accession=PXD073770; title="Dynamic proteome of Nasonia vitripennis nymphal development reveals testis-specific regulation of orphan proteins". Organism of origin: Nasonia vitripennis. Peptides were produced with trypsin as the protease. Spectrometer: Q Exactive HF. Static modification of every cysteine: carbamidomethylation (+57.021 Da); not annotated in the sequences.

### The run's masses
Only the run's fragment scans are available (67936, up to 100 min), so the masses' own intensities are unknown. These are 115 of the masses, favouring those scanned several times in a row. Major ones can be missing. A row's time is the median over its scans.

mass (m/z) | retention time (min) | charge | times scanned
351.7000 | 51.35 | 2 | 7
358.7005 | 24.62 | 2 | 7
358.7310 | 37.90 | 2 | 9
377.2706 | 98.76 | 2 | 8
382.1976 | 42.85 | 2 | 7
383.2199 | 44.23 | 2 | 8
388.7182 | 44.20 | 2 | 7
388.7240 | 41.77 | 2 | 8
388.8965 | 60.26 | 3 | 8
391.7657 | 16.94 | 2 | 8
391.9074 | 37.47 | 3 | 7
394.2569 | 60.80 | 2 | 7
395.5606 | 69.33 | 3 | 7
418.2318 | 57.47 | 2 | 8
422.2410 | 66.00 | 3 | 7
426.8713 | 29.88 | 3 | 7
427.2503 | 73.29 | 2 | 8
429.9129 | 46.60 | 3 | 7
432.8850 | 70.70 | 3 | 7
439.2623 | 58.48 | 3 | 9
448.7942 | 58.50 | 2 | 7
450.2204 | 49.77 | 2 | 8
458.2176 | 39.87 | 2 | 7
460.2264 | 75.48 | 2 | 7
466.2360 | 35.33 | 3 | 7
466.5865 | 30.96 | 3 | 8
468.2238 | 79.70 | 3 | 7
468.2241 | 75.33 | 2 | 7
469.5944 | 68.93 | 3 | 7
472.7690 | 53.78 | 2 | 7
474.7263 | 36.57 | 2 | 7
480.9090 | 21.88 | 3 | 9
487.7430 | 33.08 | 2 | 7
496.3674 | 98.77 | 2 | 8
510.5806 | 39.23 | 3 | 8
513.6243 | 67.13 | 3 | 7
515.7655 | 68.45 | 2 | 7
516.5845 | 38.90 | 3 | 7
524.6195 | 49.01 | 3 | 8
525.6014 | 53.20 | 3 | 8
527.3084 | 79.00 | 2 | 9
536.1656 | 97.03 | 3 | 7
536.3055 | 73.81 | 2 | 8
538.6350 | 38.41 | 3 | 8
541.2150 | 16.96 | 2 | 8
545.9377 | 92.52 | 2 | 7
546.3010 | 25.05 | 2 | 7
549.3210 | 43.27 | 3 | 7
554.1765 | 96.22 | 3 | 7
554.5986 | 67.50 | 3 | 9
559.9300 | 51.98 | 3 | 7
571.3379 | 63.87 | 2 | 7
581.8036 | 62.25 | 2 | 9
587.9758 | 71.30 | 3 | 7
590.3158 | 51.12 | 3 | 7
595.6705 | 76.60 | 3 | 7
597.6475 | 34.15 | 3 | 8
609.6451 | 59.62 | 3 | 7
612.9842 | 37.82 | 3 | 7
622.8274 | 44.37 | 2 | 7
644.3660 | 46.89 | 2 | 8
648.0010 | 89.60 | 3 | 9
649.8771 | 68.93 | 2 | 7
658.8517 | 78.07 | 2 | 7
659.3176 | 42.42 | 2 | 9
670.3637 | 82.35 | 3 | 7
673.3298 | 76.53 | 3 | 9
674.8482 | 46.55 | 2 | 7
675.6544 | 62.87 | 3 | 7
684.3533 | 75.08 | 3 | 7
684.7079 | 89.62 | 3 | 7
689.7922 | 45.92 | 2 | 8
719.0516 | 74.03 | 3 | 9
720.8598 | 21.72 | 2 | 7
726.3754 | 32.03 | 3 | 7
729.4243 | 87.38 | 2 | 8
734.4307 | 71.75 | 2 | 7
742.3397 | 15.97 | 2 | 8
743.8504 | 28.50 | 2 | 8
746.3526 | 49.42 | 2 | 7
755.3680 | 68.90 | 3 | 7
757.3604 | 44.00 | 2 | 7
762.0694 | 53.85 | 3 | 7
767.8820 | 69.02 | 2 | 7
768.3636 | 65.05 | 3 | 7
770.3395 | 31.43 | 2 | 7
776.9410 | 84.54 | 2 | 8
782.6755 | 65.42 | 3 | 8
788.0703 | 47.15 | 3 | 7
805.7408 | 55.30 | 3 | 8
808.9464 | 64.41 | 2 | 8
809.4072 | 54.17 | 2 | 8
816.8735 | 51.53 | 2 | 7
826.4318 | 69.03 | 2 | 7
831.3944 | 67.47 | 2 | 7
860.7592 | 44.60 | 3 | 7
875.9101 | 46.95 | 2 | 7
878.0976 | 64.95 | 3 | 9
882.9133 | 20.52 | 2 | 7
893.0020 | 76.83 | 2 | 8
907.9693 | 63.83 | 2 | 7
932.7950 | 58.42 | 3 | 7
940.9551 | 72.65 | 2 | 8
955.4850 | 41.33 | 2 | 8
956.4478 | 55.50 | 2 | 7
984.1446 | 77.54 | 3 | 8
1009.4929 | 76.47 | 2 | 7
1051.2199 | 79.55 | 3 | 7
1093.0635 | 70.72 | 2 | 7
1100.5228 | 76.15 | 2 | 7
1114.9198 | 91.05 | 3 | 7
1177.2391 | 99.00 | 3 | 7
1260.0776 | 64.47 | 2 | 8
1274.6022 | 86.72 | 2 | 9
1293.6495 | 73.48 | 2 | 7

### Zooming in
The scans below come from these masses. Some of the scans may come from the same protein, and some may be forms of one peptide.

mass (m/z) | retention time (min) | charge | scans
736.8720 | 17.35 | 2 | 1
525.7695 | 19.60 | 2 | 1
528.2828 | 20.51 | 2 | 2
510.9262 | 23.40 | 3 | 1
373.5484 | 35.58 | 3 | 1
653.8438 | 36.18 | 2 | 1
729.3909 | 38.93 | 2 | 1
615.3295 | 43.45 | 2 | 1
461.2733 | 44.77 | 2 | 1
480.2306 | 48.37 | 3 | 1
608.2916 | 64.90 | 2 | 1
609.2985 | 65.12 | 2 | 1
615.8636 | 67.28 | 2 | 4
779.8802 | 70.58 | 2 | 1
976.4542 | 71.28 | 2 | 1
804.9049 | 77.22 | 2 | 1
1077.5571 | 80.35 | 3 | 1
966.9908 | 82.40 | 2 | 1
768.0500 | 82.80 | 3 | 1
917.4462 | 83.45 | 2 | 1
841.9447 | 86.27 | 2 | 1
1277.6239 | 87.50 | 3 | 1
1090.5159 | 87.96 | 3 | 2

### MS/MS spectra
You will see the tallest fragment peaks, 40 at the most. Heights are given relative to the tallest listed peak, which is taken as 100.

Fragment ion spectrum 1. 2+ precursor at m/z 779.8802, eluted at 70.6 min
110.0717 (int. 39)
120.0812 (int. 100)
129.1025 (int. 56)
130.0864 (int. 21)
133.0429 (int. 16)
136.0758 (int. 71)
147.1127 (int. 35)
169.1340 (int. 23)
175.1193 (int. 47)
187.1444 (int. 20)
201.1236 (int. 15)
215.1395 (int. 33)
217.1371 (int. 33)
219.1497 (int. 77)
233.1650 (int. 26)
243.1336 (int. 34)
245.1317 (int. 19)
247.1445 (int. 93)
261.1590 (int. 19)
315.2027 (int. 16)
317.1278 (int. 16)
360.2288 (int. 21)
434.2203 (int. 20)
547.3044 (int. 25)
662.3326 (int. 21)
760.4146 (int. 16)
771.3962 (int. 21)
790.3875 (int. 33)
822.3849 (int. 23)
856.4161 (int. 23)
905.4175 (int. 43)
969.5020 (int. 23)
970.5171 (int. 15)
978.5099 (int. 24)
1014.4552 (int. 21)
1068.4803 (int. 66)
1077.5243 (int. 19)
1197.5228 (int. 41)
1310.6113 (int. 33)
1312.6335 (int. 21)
Peak labels:
  147.1127 y1
  978.5099 y8
  317.1278 b3
  129.1025 y1-H2O
  130.0864 y1-NH3
  136.0758 Imm-Y
Sequence: QGMYTQYAENLLK - 90%
Protein: UBR-type domain-containing protein (A0A7M7QLY0)

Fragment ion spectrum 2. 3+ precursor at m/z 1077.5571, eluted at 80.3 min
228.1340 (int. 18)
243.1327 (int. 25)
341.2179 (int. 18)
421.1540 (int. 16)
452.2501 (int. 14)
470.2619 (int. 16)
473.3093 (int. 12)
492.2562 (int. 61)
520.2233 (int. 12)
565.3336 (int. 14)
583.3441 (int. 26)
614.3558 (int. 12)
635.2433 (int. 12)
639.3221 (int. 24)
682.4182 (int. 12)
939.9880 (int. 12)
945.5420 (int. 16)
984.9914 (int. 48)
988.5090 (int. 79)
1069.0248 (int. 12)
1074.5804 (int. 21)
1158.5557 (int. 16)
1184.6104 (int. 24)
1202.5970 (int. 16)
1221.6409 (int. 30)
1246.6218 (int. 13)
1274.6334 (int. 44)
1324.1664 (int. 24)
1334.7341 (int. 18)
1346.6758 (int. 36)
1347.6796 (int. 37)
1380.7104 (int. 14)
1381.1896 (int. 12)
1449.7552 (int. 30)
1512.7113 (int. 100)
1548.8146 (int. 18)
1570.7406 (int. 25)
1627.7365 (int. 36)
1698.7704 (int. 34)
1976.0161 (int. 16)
Peak labels:
  473.3093 y4
  1184.6104 y11
  1347.6796 y12
  939.9880 y17^2
  1976.0161 y18
  988.5090 y18^2
  1202.5970 y22^2
  1274.6334 y24^2
  1324.1664 y25^2
  1380.7104 y26^2
  243.1327 b2
  470.2619 b4
  583.3441 b5
  682.4182 b6
  452.2501 b4-H2O
  565.3336 b5-H2O
  341.2179 internal LVQ
Sequence: ELVQLVGSGEIEPPPHTVYPAEDALDVVQK at M+1 - 90%
Protein: Enoyl reductase (ER) domain-containing protein (A0A7M7IPG8)

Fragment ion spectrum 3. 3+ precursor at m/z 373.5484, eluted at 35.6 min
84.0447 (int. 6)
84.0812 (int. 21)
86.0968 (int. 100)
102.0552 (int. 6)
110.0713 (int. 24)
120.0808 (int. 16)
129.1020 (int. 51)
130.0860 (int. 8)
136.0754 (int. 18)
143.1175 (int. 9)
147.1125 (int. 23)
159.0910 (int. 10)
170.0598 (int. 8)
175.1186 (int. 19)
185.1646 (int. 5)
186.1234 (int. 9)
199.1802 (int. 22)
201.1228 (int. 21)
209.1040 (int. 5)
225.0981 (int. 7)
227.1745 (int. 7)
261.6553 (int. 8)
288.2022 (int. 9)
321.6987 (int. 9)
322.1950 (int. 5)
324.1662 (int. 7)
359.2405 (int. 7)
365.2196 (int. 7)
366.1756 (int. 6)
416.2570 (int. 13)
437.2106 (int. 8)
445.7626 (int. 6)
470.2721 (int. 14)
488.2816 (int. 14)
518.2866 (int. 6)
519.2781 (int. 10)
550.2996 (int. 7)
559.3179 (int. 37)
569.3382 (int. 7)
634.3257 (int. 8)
Peak labels:
  147.1125 y1
  470.2721 y4
  569.3382 y5
  445.7626 y8^2
  366.1756 b3
  437.2106 b4
  550.2996 b5
  129.1020 y1-H2O
  130.0860 y1-NH3
  201.1228 a2
  324.1662 internal VSH
  84.0812 Imm-K-NH3
  86.0968 Imm-L/I
  110.0713 Imm-H
Sequence: DLHALVSHVK - 99%
Protein: UBR-type domain-containing protein (A0A7M7QLY0)

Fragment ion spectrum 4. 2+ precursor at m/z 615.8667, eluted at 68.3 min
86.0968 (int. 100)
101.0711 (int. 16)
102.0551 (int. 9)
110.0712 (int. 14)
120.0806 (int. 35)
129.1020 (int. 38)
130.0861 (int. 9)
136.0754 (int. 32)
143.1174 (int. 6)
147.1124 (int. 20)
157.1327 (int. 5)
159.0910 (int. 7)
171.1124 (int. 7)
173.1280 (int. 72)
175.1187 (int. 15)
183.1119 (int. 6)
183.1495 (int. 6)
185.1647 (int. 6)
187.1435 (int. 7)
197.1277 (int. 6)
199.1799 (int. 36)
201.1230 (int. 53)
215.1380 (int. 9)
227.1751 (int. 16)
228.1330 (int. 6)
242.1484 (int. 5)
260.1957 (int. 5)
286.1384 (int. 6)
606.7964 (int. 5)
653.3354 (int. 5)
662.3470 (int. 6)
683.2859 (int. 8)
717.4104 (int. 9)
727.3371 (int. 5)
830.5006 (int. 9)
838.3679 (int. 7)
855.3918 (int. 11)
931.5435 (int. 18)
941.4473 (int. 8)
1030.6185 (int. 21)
Peak labels:
  147.1124 y1
  717.4104 y6
  830.5006 y7
  931.5435 y8
  1030.6185 y9
  201.1230 b2
  129.1020 y1-H2O
  130.0861 y1-NH3
  183.1119 b2-H2O
  173.1280 a2
  187.1435 internal TI-CO
  197.1277 internal TI-H2O
  199.1799 internal LL-CO
  215.1380 internal TI
  227.1751 internal LL
  228.1330 internal IN
  86.0968 Imm-L/I
  102.0551 Imm-E
Sequence: TVVTINTLLEK - 98%
Protein: UBR-type domain-containing protein (A0A7M7QLY0)

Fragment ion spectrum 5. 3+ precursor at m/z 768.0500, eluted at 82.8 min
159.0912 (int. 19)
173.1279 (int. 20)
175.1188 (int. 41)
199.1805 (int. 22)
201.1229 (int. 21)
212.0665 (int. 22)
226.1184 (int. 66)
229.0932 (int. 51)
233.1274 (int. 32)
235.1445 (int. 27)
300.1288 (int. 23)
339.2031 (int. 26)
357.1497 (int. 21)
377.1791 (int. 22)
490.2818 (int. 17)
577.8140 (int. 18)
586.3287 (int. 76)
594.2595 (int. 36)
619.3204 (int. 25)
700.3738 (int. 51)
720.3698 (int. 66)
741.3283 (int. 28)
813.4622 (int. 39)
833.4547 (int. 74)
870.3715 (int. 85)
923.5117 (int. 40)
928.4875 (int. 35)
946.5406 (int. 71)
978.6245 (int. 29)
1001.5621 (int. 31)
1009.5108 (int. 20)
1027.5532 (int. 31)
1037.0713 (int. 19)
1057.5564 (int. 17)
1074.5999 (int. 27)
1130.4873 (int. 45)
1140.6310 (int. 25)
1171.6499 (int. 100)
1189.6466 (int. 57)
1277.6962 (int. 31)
Peak labels:
  175.1188 y1
  490.2818 y4
  619.3204 y5
  720.3698 y6
  833.4547 y7
  946.5406 y8
  1074.5999 y9
  1171.6499 y10
  586.3287 y10^2
  594.2595 b6
  741.3283 b7
  870.3715 b8
  1130.4873 b10
  1057.5564 y9-NH3
  577.8140 y10-NH3^2
  1009.5108 y17-H2O^2
  226.1184 internal PQ
  339.2031 internal PQL
Sequence: GHANDVFEPYPQLLTEMALR at M+1 - 99%
Protein: UBR-type domain-containing protein (A0A7M7QLY0)

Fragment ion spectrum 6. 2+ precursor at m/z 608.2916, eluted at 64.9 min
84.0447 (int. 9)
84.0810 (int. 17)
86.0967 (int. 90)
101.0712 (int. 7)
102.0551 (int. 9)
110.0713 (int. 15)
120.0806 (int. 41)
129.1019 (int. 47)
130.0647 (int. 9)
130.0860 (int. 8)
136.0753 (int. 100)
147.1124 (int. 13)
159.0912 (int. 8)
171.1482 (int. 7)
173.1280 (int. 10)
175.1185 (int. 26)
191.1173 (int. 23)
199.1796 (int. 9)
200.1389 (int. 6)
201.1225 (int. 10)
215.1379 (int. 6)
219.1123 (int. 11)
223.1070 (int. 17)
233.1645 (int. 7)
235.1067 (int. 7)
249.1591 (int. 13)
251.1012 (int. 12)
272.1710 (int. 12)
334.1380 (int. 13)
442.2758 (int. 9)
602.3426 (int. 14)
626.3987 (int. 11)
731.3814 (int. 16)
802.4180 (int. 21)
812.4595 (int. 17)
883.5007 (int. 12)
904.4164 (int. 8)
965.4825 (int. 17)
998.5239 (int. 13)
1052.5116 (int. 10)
Peak labels:
  175.1185 y1
  602.3426 y4
  731.3814 y5
  802.4180 y6
  965.4825 y7
  1052.5116 y8
  251.1012 b2
  223.1070 a2
  235.1067 internal YA
  84.0447 Imm-E-H2O
  86.0967 Imm-L/I
  101.0712 Imm-Q
  102.0551 Imm-E
  136.0753 Imm-Y
  159.0912 Imm-W
Sequence: YSYAEWLQR - 99%
Protein: UBR-type domain-containing protein (A0A7M7QLY0)
Further peaks fit a co-eluting peptide: AFDAGEALGIPR, charge 2, m/z 608.82; its peaks: b2 219.1123, y2 272.1710, b3 334.1380, y4 442.2758, y6 626.3987, y8 812.4595, y9 883.5007, y10 998.5239

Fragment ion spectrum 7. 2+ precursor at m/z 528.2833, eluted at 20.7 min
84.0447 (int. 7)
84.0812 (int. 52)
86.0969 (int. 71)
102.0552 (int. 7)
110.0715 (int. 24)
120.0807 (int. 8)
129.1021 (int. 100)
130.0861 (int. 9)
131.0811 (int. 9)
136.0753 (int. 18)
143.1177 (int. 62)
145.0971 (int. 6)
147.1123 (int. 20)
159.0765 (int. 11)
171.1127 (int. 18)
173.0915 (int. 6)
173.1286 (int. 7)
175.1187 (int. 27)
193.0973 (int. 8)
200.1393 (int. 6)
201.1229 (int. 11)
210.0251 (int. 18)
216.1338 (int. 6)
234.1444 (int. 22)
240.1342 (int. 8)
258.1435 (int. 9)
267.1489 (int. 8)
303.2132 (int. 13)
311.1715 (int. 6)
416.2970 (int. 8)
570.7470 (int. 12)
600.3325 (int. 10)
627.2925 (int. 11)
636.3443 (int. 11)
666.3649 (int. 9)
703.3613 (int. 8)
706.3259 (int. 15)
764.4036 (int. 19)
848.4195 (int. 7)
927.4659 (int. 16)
Peak labels:
  175.1187 y1
  636.3443 y5
  764.4036 y6
  927.4659 y7
  84.0447 Imm-Q-NH3
  84.0812 Imm-K-NH3
  86.0969 Imm-L/I
  136.0753 Imm-Y
Sequence: KYQAYLNR - 99%
Protein: UBR-type domain-containing protein (A0A7M7QLY0)

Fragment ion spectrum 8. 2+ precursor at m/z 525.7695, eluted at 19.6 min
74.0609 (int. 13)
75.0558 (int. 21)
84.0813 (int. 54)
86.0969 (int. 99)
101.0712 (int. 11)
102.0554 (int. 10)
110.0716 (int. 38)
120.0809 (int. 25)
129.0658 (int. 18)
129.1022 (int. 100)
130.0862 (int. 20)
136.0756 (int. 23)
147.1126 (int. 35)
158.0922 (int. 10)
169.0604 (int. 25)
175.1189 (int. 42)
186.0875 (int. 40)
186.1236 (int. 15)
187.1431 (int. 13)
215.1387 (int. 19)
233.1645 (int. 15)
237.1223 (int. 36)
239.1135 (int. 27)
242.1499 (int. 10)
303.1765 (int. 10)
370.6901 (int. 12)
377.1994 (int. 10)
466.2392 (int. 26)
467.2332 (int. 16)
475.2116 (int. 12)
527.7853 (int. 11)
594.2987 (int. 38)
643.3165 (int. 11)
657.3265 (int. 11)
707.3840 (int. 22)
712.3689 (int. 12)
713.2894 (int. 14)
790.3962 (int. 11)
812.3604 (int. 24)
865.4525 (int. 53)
Peak labels:
  175.1189 y1
  303.1765 y2
  466.2392 y3
  594.2987 y4
  707.3840 y5
  865.4525 y7
  186.0875 b2
  169.0604 b2-NH3
  158.0922 a2
  74.0609 Imm-T
  86.0969 Imm-L/I
  101.0712 Imm-Q
  136.0756 Imm-Y
Sequence: GQGTIQYQR - 99%
Protein: UBR-type domain-containing protein (A0A7M7QLY0)

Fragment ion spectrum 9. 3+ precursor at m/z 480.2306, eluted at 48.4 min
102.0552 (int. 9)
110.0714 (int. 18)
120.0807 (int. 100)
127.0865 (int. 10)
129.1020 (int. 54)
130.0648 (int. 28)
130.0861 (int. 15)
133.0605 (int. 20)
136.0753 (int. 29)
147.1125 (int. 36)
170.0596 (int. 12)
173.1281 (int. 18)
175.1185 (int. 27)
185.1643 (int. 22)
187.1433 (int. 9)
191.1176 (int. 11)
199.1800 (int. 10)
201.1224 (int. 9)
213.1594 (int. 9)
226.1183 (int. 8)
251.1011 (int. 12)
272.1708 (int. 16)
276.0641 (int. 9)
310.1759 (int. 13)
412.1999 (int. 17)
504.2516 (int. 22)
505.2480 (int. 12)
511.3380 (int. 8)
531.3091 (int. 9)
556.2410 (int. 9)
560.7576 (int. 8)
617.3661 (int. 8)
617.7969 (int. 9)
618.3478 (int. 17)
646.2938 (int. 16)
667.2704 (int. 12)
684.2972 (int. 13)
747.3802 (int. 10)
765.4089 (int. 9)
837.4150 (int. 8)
Peak labels:
  175.1185 y1
  272.1708 y2
  531.3091 y4
  618.3478 y5
  765.4089 y6
  505.2480 y8^2
  617.7969 y10^2
  560.7576 y9-NH3^2
  412.1999 b4-H2O
  102.0552 Imm-E
  120.0807 Imm-F
Sequence: FGPQDEFSMKPR - 99%
Protein: UBR-type domain-containing protein (A0A7M7QLY0)

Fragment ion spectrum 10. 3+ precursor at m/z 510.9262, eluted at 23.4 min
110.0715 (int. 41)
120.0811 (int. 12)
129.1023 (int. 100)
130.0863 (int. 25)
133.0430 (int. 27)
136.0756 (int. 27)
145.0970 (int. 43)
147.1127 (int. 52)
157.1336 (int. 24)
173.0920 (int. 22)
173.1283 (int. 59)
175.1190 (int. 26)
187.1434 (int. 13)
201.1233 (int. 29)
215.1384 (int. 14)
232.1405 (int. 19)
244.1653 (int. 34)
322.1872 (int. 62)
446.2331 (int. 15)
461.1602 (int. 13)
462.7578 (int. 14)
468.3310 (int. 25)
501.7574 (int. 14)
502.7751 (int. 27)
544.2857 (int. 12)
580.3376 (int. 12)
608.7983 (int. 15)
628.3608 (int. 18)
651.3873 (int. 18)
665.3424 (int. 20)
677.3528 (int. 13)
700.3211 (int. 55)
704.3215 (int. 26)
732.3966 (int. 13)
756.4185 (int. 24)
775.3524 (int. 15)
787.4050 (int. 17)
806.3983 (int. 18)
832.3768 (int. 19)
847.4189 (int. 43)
Peak labels:
  147.1127 y1
  244.1653 y2
  544.2857 y4
  704.3215 y5
  775.3524 y6
  832.3768 y7
  468.3310 b4
  628.3608 b5
  756.4185 b7
  129.1023 y1-H2O
  130.0863 y1-NH3
  461.1602 internal CYH
  110.0715 Imm-H
  133.0430 Imm-C(cam)
  136.0756 Imm-Y
Sequence: IRVVCAGACYHPK - 99%
Protein: Enoyl reductase (ER) domain-containing protein (A0A7M7IPG8)

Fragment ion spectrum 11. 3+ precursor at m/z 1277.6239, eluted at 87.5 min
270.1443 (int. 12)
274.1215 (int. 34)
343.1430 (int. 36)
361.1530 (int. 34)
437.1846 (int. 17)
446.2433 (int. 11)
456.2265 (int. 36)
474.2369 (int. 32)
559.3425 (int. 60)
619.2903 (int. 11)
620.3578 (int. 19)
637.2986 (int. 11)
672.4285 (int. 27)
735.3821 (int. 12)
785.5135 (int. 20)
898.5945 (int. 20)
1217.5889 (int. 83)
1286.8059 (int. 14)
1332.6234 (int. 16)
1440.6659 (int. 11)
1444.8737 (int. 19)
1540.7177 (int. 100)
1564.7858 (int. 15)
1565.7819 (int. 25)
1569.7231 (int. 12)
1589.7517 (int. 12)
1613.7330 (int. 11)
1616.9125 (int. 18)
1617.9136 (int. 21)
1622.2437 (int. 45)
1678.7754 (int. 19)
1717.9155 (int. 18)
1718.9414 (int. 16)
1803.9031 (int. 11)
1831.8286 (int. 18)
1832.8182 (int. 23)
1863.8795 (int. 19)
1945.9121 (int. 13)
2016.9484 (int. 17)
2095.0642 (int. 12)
Peak labels:
  620.3578 y5
  735.3821 y6
  1217.5889 y10
  1332.6234 y11
  1589.7517 y13
  1803.9031 y15
  1540.7177 y26^2
  1622.2437 y27^2
  1678.7754 y28^2
  274.1215 b2
  361.1530 b3
  474.2369 b4
  1613.7330 y27-NH3^2
  343.1430 b3-H2O
  456.2265 b4-H2O
  446.2433 a4
Sequence: LCSIIYPEENDVGEFFLTLEKDPQQEDFLQGR at M+1 - 90%
Protein: UBR-type domain-containing protein (A0A7M7QLY0)

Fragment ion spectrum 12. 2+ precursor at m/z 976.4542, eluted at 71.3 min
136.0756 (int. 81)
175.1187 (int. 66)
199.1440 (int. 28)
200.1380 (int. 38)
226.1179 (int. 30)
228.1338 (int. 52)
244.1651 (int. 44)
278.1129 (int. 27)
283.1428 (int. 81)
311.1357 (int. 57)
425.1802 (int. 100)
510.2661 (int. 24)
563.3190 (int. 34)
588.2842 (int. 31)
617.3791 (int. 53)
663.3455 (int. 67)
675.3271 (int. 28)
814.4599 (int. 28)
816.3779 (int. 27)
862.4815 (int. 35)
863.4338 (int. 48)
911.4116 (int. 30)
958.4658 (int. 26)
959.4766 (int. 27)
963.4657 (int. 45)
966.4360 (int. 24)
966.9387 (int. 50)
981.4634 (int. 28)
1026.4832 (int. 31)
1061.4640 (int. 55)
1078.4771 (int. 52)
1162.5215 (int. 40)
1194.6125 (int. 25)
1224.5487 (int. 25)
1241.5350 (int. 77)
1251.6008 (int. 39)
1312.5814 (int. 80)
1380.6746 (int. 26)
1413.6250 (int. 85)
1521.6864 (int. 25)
Peak labels:
  244.1651 y2
  816.3779 y7
  963.4657 y8
  1078.4771 y9
  1241.5350 y10
  1312.5814 y11
  1413.6250 y12
  311.1357 b2
  425.1802 b3
  1061.4640 y9-NH3
  283.1428 a2
  966.9387 precursor-H2O^2
  200.1380 internal NL-CO
  228.1338 internal NL
  278.1129 internal YN
  136.0756 Imm-Y
Sequence: FYNLTAYDFNNQDTPK at M+1 - 99%
Protein: UBR-type domain-containing protein (A0A7M7QLY0)

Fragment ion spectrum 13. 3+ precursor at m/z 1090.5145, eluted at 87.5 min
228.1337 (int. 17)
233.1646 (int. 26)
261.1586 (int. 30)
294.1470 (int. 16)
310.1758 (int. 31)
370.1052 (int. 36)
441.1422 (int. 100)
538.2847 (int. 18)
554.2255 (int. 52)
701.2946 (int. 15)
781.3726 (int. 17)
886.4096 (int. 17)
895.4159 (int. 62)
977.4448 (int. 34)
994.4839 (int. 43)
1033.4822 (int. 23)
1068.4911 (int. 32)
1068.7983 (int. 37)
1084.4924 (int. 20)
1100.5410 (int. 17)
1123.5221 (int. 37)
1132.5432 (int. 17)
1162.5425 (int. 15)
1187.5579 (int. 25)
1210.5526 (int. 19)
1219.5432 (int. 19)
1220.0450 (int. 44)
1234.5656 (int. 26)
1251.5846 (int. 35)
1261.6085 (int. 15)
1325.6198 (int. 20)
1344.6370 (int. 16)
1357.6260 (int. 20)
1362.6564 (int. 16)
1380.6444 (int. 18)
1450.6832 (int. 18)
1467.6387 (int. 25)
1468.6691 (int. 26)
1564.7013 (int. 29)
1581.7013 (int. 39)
Peak labels:
  310.1758 y2
  538.2847 y4
  781.3726 y6
  895.4159 y7
  994.4839 y8
  1123.5221 y9
  1251.5846 y10
  1380.6444 y11
  1467.6387 y12
  1581.7013 y13
  886.4096 b9
  1033.4822 b10
  1132.5432 b11
  1261.6085 b12
  1362.6564 b13
  977.4448 y8-NH3
  1234.5656 y10-NH3
  1564.7013 y13-NH3
  1344.6370 b13-H2O
  1084.4924 precursor-H2O^3
  228.1337 internal LN
Sequence: GLLGDATEEFVETLNVNSEQEVNNEEVYK - 99%
Protein: UBR-type domain-containing protein (A0A7M7QLY0)

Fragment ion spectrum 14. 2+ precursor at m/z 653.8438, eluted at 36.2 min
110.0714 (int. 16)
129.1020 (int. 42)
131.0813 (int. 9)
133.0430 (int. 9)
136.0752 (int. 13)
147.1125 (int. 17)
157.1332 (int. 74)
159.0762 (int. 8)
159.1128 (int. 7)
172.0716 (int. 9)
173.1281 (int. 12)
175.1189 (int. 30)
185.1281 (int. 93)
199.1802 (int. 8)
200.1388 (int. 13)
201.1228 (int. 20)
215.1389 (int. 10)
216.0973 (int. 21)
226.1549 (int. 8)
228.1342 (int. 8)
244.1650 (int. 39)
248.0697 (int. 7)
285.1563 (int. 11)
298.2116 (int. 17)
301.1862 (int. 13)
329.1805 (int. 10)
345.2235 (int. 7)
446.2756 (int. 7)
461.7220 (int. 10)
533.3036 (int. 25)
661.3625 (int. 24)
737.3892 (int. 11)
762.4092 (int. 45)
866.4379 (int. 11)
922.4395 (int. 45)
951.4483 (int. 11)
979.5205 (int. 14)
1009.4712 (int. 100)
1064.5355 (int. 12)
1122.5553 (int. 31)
Peak labels:
  175.1189 y1
  345.2235 y3
  446.2756 y4
  533.3036 y5
  661.3625 y6
  762.4092 y7
  922.4395 y8
  461.7220 y8^2
  1009.4712 y9
  1122.5553 y10
  185.1281 b2
  298.2116 b3
  157.1332 a2
  173.1281 internal LS-CO
  201.1228 internal LS
  248.0697 internal SC
  133.0430 Imm-C(cam)
Sequence: ALLSCTQSTAVR - 99%
Protein: UBR-type domain-containing protein (A0A7M7QLY0)
Further peaks fit a co-eluting peptide: SAGLLEHNELPK, charge 2, m/z 654.35; its peaks: y1 147.1125, b2 159.0762, b3 216.0973, y2 244.1650, b4 329.1805, y6 737.3892, y7 866.4379, b9 951.4483, y8 979.5205, b10 1064.5355

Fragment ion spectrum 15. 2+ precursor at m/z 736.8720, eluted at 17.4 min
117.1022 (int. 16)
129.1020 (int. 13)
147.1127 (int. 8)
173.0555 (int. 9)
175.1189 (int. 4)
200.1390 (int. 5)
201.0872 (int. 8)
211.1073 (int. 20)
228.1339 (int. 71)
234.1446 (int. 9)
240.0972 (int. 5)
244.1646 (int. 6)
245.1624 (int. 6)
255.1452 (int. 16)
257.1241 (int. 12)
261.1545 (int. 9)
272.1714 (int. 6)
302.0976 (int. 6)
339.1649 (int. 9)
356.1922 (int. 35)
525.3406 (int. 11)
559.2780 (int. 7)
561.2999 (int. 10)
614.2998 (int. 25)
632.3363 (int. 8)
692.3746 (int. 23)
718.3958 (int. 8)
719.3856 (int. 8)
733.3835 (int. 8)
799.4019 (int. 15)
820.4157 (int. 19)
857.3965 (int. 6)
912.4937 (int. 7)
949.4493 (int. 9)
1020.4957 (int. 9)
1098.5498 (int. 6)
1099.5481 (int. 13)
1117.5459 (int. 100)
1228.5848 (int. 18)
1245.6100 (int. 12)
Peak labels:
  147.1127 y1
  261.1545 y2
  561.2999 y5
  632.3363 y6
  733.3835 y7
  820.4157 y8
  949.4493 y9
  1020.4957 y10
  1117.5459 y11
  559.2780 y11^2
  1245.6100 y12
  228.1339 b2
  356.1922 b3
  129.1020 y1-H2O
  1228.5848 y12-NH3
  614.2998 y12-H2O^2
  211.1073 b2-NH3
  339.1649 b3-NH3
  200.1390 a2
  201.0872 internal AE
  257.1241 internal QQ
Sequence: VQQPAESTASNVNK - 99%
Protein: UBR-type domain-containing protein (A0A7M7QLY0)
Further peaks fit a co-eluting peptide: GDEAGEIGNSHAVSK, charge 2, m/z 735.84; its peaks: b2 173.0555, y2 234.1446, b3 302.0976, y8 799.4019, y9 912.4937, y11 1098.5498

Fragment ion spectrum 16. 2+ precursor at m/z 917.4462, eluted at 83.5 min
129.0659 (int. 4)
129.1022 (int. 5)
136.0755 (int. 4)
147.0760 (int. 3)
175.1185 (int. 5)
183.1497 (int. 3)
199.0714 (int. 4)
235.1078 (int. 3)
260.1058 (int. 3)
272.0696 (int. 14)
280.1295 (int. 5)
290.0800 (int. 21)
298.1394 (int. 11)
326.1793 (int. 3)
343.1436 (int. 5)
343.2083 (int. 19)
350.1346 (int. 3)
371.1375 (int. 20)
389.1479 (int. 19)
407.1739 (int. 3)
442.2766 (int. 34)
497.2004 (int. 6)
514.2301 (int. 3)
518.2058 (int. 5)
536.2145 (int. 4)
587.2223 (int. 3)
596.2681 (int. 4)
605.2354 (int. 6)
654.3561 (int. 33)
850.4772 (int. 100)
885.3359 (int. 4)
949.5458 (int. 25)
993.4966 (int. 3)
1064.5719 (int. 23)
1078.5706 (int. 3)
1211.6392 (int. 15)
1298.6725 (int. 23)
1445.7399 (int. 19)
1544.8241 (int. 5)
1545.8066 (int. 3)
Peak labels:
  175.1185 y1
  343.2083 y3
  442.2766 y4
  654.3561 y6
  850.4772 y8
  949.5458 y9
  1064.5719 y10
  1211.6392 y11
  1298.6725 y12
  1445.7399 y13
  290.0800 b2
  389.1479 b3
  536.2145 b4
  885.3359 b7
  326.1793 y3-NH3
  272.0696 b2-H2O
  371.1375 b3-H2O
  518.2058 b4-H2O
  605.2354 b5-H2O
  235.1078 internal FS
  260.1058 internal CV
  350.1346 internal SFD
  407.1739 internal CVF
  497.2004 internal FSFD
Sequence: ECVFSFDVPVPDVPAR - 99%
Protein: Enoyl reductase (ER) domain-containing protein (A0A7M7IPG8)

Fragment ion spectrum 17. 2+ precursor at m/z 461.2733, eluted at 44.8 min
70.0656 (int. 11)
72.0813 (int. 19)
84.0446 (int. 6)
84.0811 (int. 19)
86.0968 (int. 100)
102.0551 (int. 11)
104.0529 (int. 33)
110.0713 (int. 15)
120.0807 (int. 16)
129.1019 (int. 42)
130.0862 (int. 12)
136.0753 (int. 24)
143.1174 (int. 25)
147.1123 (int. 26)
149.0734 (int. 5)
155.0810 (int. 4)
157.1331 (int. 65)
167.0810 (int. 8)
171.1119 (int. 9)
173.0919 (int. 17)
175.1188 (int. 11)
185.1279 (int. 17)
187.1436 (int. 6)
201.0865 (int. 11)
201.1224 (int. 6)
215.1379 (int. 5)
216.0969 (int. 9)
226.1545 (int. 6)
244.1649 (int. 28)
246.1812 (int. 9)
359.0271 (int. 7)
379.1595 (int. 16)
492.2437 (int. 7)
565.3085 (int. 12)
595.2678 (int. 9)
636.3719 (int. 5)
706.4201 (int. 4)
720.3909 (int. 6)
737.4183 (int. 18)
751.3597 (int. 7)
Peak labels:
  147.1123 y1
  246.1812 y2
  636.3719 y5
  737.4183 y6
  185.1279 b2
  129.1019 y1-H2O
  130.0862 y1-NH3
  720.3909 y6-NH3
  157.1331 a2
  187.1436 internal LT-CO
  215.1379 internal LT
  216.0969 internal TN
  379.1595 internal TNY
  492.2437 internal LTNY
  72.0813 Imm-V
  84.0811 Imm-K-NH3
  86.0968 Imm-L/I
  136.0753 Imm-Y
Sequence: ALTNYIVK - 99%
Protein: UBR-type domain-containing protein (A0A7M7QLY0)

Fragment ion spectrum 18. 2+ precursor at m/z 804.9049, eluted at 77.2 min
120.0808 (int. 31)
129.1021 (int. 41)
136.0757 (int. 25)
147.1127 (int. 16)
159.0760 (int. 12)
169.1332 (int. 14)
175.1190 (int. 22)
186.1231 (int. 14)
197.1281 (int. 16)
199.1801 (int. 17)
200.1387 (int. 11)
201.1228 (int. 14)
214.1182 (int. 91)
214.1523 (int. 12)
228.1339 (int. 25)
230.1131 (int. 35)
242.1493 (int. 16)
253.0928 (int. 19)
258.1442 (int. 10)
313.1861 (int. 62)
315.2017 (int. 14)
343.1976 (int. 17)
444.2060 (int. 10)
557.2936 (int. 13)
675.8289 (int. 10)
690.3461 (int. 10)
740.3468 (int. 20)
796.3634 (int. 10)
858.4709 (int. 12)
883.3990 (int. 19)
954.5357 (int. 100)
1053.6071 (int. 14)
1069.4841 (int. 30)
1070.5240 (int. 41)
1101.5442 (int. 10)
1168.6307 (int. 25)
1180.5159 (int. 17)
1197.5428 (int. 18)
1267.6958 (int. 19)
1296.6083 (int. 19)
Peak labels:
  147.1127 y1
  796.3634 y6
  883.3990 y7
  1069.4841 y8
  1197.5428 y9
  1296.6083 y10
  214.1182 b2
  313.1861 b3
  129.1021 y1-H2O
  258.1442 y2-H2O
  1180.5159 y9-NH3
  186.1231 a2
  136.0757 Imm-Y
Sequence: VNVVQWSEDLYEK - 90%
Protein: Enoyl reductase (ER) domain-containing protein (A0A7M7IPG8)
Further peaks fit a co-eluting peptide: TGAIVDVPVGNELLGR, charge 2, m/z 805.45; its peaks: b2 159.0760, y1 175.1190, b3 230.1131, b4 343.1976, b6 557.2936, y9 954.5357, y10 1053.6071, y11 1168.6307, y12 1267.6958

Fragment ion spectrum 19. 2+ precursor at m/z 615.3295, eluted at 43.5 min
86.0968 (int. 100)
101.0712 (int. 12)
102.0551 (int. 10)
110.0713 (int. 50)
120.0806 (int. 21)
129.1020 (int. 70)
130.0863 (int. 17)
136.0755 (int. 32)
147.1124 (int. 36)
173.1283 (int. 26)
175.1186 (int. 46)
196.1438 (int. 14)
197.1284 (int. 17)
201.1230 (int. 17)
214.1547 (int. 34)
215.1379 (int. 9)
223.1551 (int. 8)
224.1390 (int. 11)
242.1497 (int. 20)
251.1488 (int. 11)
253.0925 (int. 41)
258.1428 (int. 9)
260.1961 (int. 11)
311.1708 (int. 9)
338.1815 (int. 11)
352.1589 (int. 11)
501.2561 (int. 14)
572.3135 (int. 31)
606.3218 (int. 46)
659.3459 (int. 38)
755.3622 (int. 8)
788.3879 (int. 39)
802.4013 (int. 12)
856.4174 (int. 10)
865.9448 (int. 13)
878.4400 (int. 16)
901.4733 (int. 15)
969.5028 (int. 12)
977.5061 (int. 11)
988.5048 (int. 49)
Peak labels:
  175.1186 y1
  572.3135 y6
  659.3459 y7
  788.3879 y8
  901.4733 y9
  988.5048 y10
  242.1497 b2
  224.1390 b2-H2O
  311.1708 b3-H2O
  101.0712 a1
  214.1547 a2
  606.3218 precursor-H2O^2
  173.1283 internal LS-CO
  201.1230 internal LS
  86.0968 Imm-L/I
  102.0551 Imm-E
Sequence: QLSIESPSVGGR - 99%
Protein: Enoyl reductase (ER) domain-containing protein (A0A7M7IPG8)

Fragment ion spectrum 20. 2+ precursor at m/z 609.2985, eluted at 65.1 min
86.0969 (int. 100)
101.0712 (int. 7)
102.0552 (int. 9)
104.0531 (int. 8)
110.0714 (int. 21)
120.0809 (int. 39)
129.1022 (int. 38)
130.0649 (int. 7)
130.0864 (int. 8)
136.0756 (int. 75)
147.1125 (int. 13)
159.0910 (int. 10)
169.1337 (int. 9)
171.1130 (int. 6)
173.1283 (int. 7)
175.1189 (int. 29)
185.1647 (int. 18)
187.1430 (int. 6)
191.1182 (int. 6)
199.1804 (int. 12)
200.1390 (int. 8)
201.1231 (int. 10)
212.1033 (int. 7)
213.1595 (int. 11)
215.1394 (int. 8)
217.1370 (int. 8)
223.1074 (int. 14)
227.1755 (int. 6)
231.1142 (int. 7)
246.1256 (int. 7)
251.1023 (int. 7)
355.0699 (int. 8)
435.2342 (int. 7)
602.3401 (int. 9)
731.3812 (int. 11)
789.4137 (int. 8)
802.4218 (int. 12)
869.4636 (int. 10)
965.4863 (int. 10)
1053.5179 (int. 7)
Peak labels:
  175.1189 y1
  602.3401 y4
  731.3812 y5
  802.4218 y6
  965.4863 y7
  251.1023 b2
  223.1074 a2
  86.0969 Imm-L/I
  101.0712 Imm-Q
  102.0552 Imm-E
  136.0756 Imm-Y
  159.0910 Imm-W
Sequence: YSYAEWLQR at M+2 - 99%
Protein: UBR-type domain-containing protein (A0A7M7QLY0)

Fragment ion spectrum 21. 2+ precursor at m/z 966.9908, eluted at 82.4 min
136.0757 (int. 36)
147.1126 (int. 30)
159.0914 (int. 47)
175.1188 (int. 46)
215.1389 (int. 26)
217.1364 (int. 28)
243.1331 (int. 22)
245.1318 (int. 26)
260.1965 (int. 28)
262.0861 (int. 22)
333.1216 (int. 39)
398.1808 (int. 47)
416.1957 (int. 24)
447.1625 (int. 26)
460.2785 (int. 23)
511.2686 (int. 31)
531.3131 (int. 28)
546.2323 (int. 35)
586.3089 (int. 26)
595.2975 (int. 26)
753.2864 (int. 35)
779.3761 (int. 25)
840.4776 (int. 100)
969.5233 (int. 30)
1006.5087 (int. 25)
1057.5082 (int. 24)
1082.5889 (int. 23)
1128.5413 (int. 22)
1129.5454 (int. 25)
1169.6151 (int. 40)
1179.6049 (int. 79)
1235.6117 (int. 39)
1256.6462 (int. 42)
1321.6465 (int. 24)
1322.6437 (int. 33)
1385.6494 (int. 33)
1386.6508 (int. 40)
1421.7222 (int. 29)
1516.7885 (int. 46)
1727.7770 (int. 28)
Peak labels:
  175.1188 y1
  840.4776 y8
  969.5233 y9
  1082.5889 y10
  1169.6151 y11
  1256.6462 y12
  1516.7885 y14
  245.1318 b2
  416.1957 b4
  398.1808 b4-H2O
  217.1364 a2
  136.0757 Imm-Y
Sequence: MLGNPYSSLEPGLGPLMR at M+1 - 90%
Protein: UBR-type domain-containing protein (A0A7M7QLY0)

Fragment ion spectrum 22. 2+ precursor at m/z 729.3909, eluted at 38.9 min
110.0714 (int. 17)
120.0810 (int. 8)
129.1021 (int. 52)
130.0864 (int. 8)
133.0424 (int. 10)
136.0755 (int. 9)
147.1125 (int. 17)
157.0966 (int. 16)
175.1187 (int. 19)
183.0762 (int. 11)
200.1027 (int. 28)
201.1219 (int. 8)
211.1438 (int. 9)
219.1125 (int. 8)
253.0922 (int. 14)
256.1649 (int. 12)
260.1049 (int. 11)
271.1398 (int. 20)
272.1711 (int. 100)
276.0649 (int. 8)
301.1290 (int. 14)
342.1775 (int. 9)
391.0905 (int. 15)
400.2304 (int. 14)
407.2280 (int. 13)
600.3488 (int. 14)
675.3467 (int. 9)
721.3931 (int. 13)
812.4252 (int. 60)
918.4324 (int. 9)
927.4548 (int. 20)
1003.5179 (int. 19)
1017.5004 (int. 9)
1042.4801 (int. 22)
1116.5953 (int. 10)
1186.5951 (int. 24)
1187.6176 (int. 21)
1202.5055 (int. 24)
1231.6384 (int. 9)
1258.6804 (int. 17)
Peak labels:
  147.1125 y1
  675.3467 y5
  1003.5179 y8
  1116.5953 y9
  1258.6804 y11
  200.1027 b2
  271.1398 b3
  342.1775 b4
  129.1021 y1-H2O
  130.0864 y1-NH3
  183.0762 b2-NH3
  110.0714 Imm-H
  136.0755 Imm-Y
Sequence: AQAALSQLHYVEK - 99%
Protein: UBR-type domain-containing protein (A0A7M7QLY0)
Further peaks fit a co-eluting peptide: GVVCDDPDSIQPR, charge 2, m/z 729.34; its peaks: b2 157.0966, y1 175.1187, b3 256.1649, y2 272.1711, y3 400.2304, y5 600.3488, y7 812.4252, y8 927.4548, y9 1042.4801, y10 1202.5055

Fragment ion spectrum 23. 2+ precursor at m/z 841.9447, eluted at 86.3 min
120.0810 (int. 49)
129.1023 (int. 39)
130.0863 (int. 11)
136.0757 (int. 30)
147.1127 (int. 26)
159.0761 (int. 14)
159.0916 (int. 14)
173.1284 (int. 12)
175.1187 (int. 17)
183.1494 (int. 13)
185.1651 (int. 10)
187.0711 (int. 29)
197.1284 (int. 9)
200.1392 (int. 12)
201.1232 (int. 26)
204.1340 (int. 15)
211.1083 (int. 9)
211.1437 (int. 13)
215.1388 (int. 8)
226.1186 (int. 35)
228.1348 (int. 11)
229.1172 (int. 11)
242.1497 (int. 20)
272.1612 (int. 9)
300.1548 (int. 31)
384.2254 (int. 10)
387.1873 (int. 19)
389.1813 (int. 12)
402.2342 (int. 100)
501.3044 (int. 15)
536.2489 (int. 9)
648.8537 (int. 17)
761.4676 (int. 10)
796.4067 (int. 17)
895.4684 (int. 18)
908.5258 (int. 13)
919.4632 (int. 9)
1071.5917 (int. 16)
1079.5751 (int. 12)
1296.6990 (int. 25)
Peak labels:
  147.1127 y1
  204.1340 y2
  402.2342 y4
  501.3044 y5
  908.5258 y8
  1071.5917 y9
  1296.6990 y11
  648.8537 y11^2
  187.0711 b2
  300.1548 b3
  387.1873 b4
  129.1023 y1-H2O
  130.0863 y1-NH3
  384.2254 y4-H2O
  159.0761 a2
  272.1612 a3
  173.1284 internal LS-CO
  197.1284 internal VP
  201.1232 internal LS
  226.1186 internal PQ
  389.1813 internal PQY
  536.2489 internal PQYF
  796.4067 internal PQYFFL
  120.0810 Imm-F
  136.0757 Imm-Y
Sequence: DALSPQYFFLVPTGK - 99%
Protein: UBR-type domain-containing protein (A0A7M7QLY0)

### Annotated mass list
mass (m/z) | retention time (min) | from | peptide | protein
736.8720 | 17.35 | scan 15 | VQQPAESTASNVNK | UBR-type domain-containing protein (A0A7M7QLY0)
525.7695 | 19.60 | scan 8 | GQGTIQYQR | UBR-type domain-containing protein (A0A7M7QLY0)
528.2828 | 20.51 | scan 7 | KYQAYLNR | UBR-type domain-containing protein (A0A7M7QLY0)
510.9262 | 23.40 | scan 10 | IRVVCAGACYHPK | Enoyl reductase (ER) domain-containing protein (A0A7M7IPG8)
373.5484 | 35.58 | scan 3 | DLHALVSHVK | UBR-type domain-containing protein (A0A7M7QLY0)
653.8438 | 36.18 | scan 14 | ALLSCTQSTAVR | UBR-type domain-containing protein (A0A7M7QLY0)
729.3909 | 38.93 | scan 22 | AQAALSQLHYVEK | UBR-type domain-containing protein (A0A7M7QLY0)
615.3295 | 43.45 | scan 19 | QLSIESPSVGGR | Enoyl reductase (ER) domain-containing protein (A0A7M7IPG8)
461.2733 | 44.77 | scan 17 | ALTNYIVK | UBR-type domain-containing protein (A0A7M7QLY0)
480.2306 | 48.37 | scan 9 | FGPQDEFSMKPR | UBR-type domain-containing protein (A0A7M7QLY0)
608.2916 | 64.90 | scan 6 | YSYAEWLQR | UBR-type domain-containing protein (A0A7M7QLY0)
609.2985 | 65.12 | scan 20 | YSYAEWLQR at M+2 | UBR-type domain-containing protein (A0A7M7QLY0)
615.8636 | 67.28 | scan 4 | TVVTINTLLEK | UBR-type domain-containing protein (A0A7M7QLY0)
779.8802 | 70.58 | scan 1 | QGMYTQYAENLLK | UBR-type domain-containing protein (A0A7M7QLY0)
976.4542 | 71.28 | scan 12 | FYNLTAYDFNNQDTPK at M+1 | UBR-type domain-containing protein (A0A7M7QLY0)
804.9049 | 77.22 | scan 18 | VNVVQWSEDLYEK | Enoyl reductase (ER) domain-containing protein (A0A7M7IPG8)
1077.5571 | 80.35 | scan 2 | ELVQLVGSGEIEPPPHTVYPAEDALDVVQK at M+1 | Enoyl reductase (ER) domain-containing protein (A0A7M7IPG8)
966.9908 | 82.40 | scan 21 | MLGNPYSSLEPGLGPLMR at M+1 | UBR-type domain-containing protein (A0A7M7QLY0)
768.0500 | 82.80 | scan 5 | GHANDVFEPYPQLLTEMALR at M+1 | UBR-type domain-containing protein (A0A7M7QLY0)
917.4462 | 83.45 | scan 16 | ECVFSFDVPVPDVPAR | Enoyl reductase (ER) domain-containing protein (A0A7M7IPG8)
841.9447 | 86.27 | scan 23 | DALSPQYFFLVPTGK | UBR-type domain-containing protein (A0A7M7QLY0)
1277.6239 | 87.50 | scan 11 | LCSIIYPEENDVGEFFLTLEKDPQQEDFLQGR at M+1 | UBR-type domain-containing protein (A0A7M7QLY0)
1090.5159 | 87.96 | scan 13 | GLLGDATEEFVETLNVNSEQEVNNEEVYK | UBR-type domain-containing protein (A0A7M7QLY0)

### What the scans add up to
- Scans 1, 3, 4, 5, 6, 7, 8, 9, 11, 12, 13, 14, 15, 17, 20, 21, 22 and 23: 17 peptides of UBR-type domain-containing protein (A0A7M7QLY0). These scans cover residues 258-265, 908-935, 1054-1066, 1142-1155, 1575-1582, 1919-1931, 2112-2126, 3292-3311, 3373-3382, 3854-3864, 3955-3963, 4179-4187, 4446-4495, 4558-4586 and 4705-4716 of its 5298 residues.
- Scans 2, 10, 16, 18 and 19: 5 peptides of Enoyl reductase (ER) domain-containing protein (A0A7M7IPG8). These scans cover residues 45-72, 76-88, 284-296 and 374-403 of its 421 residues.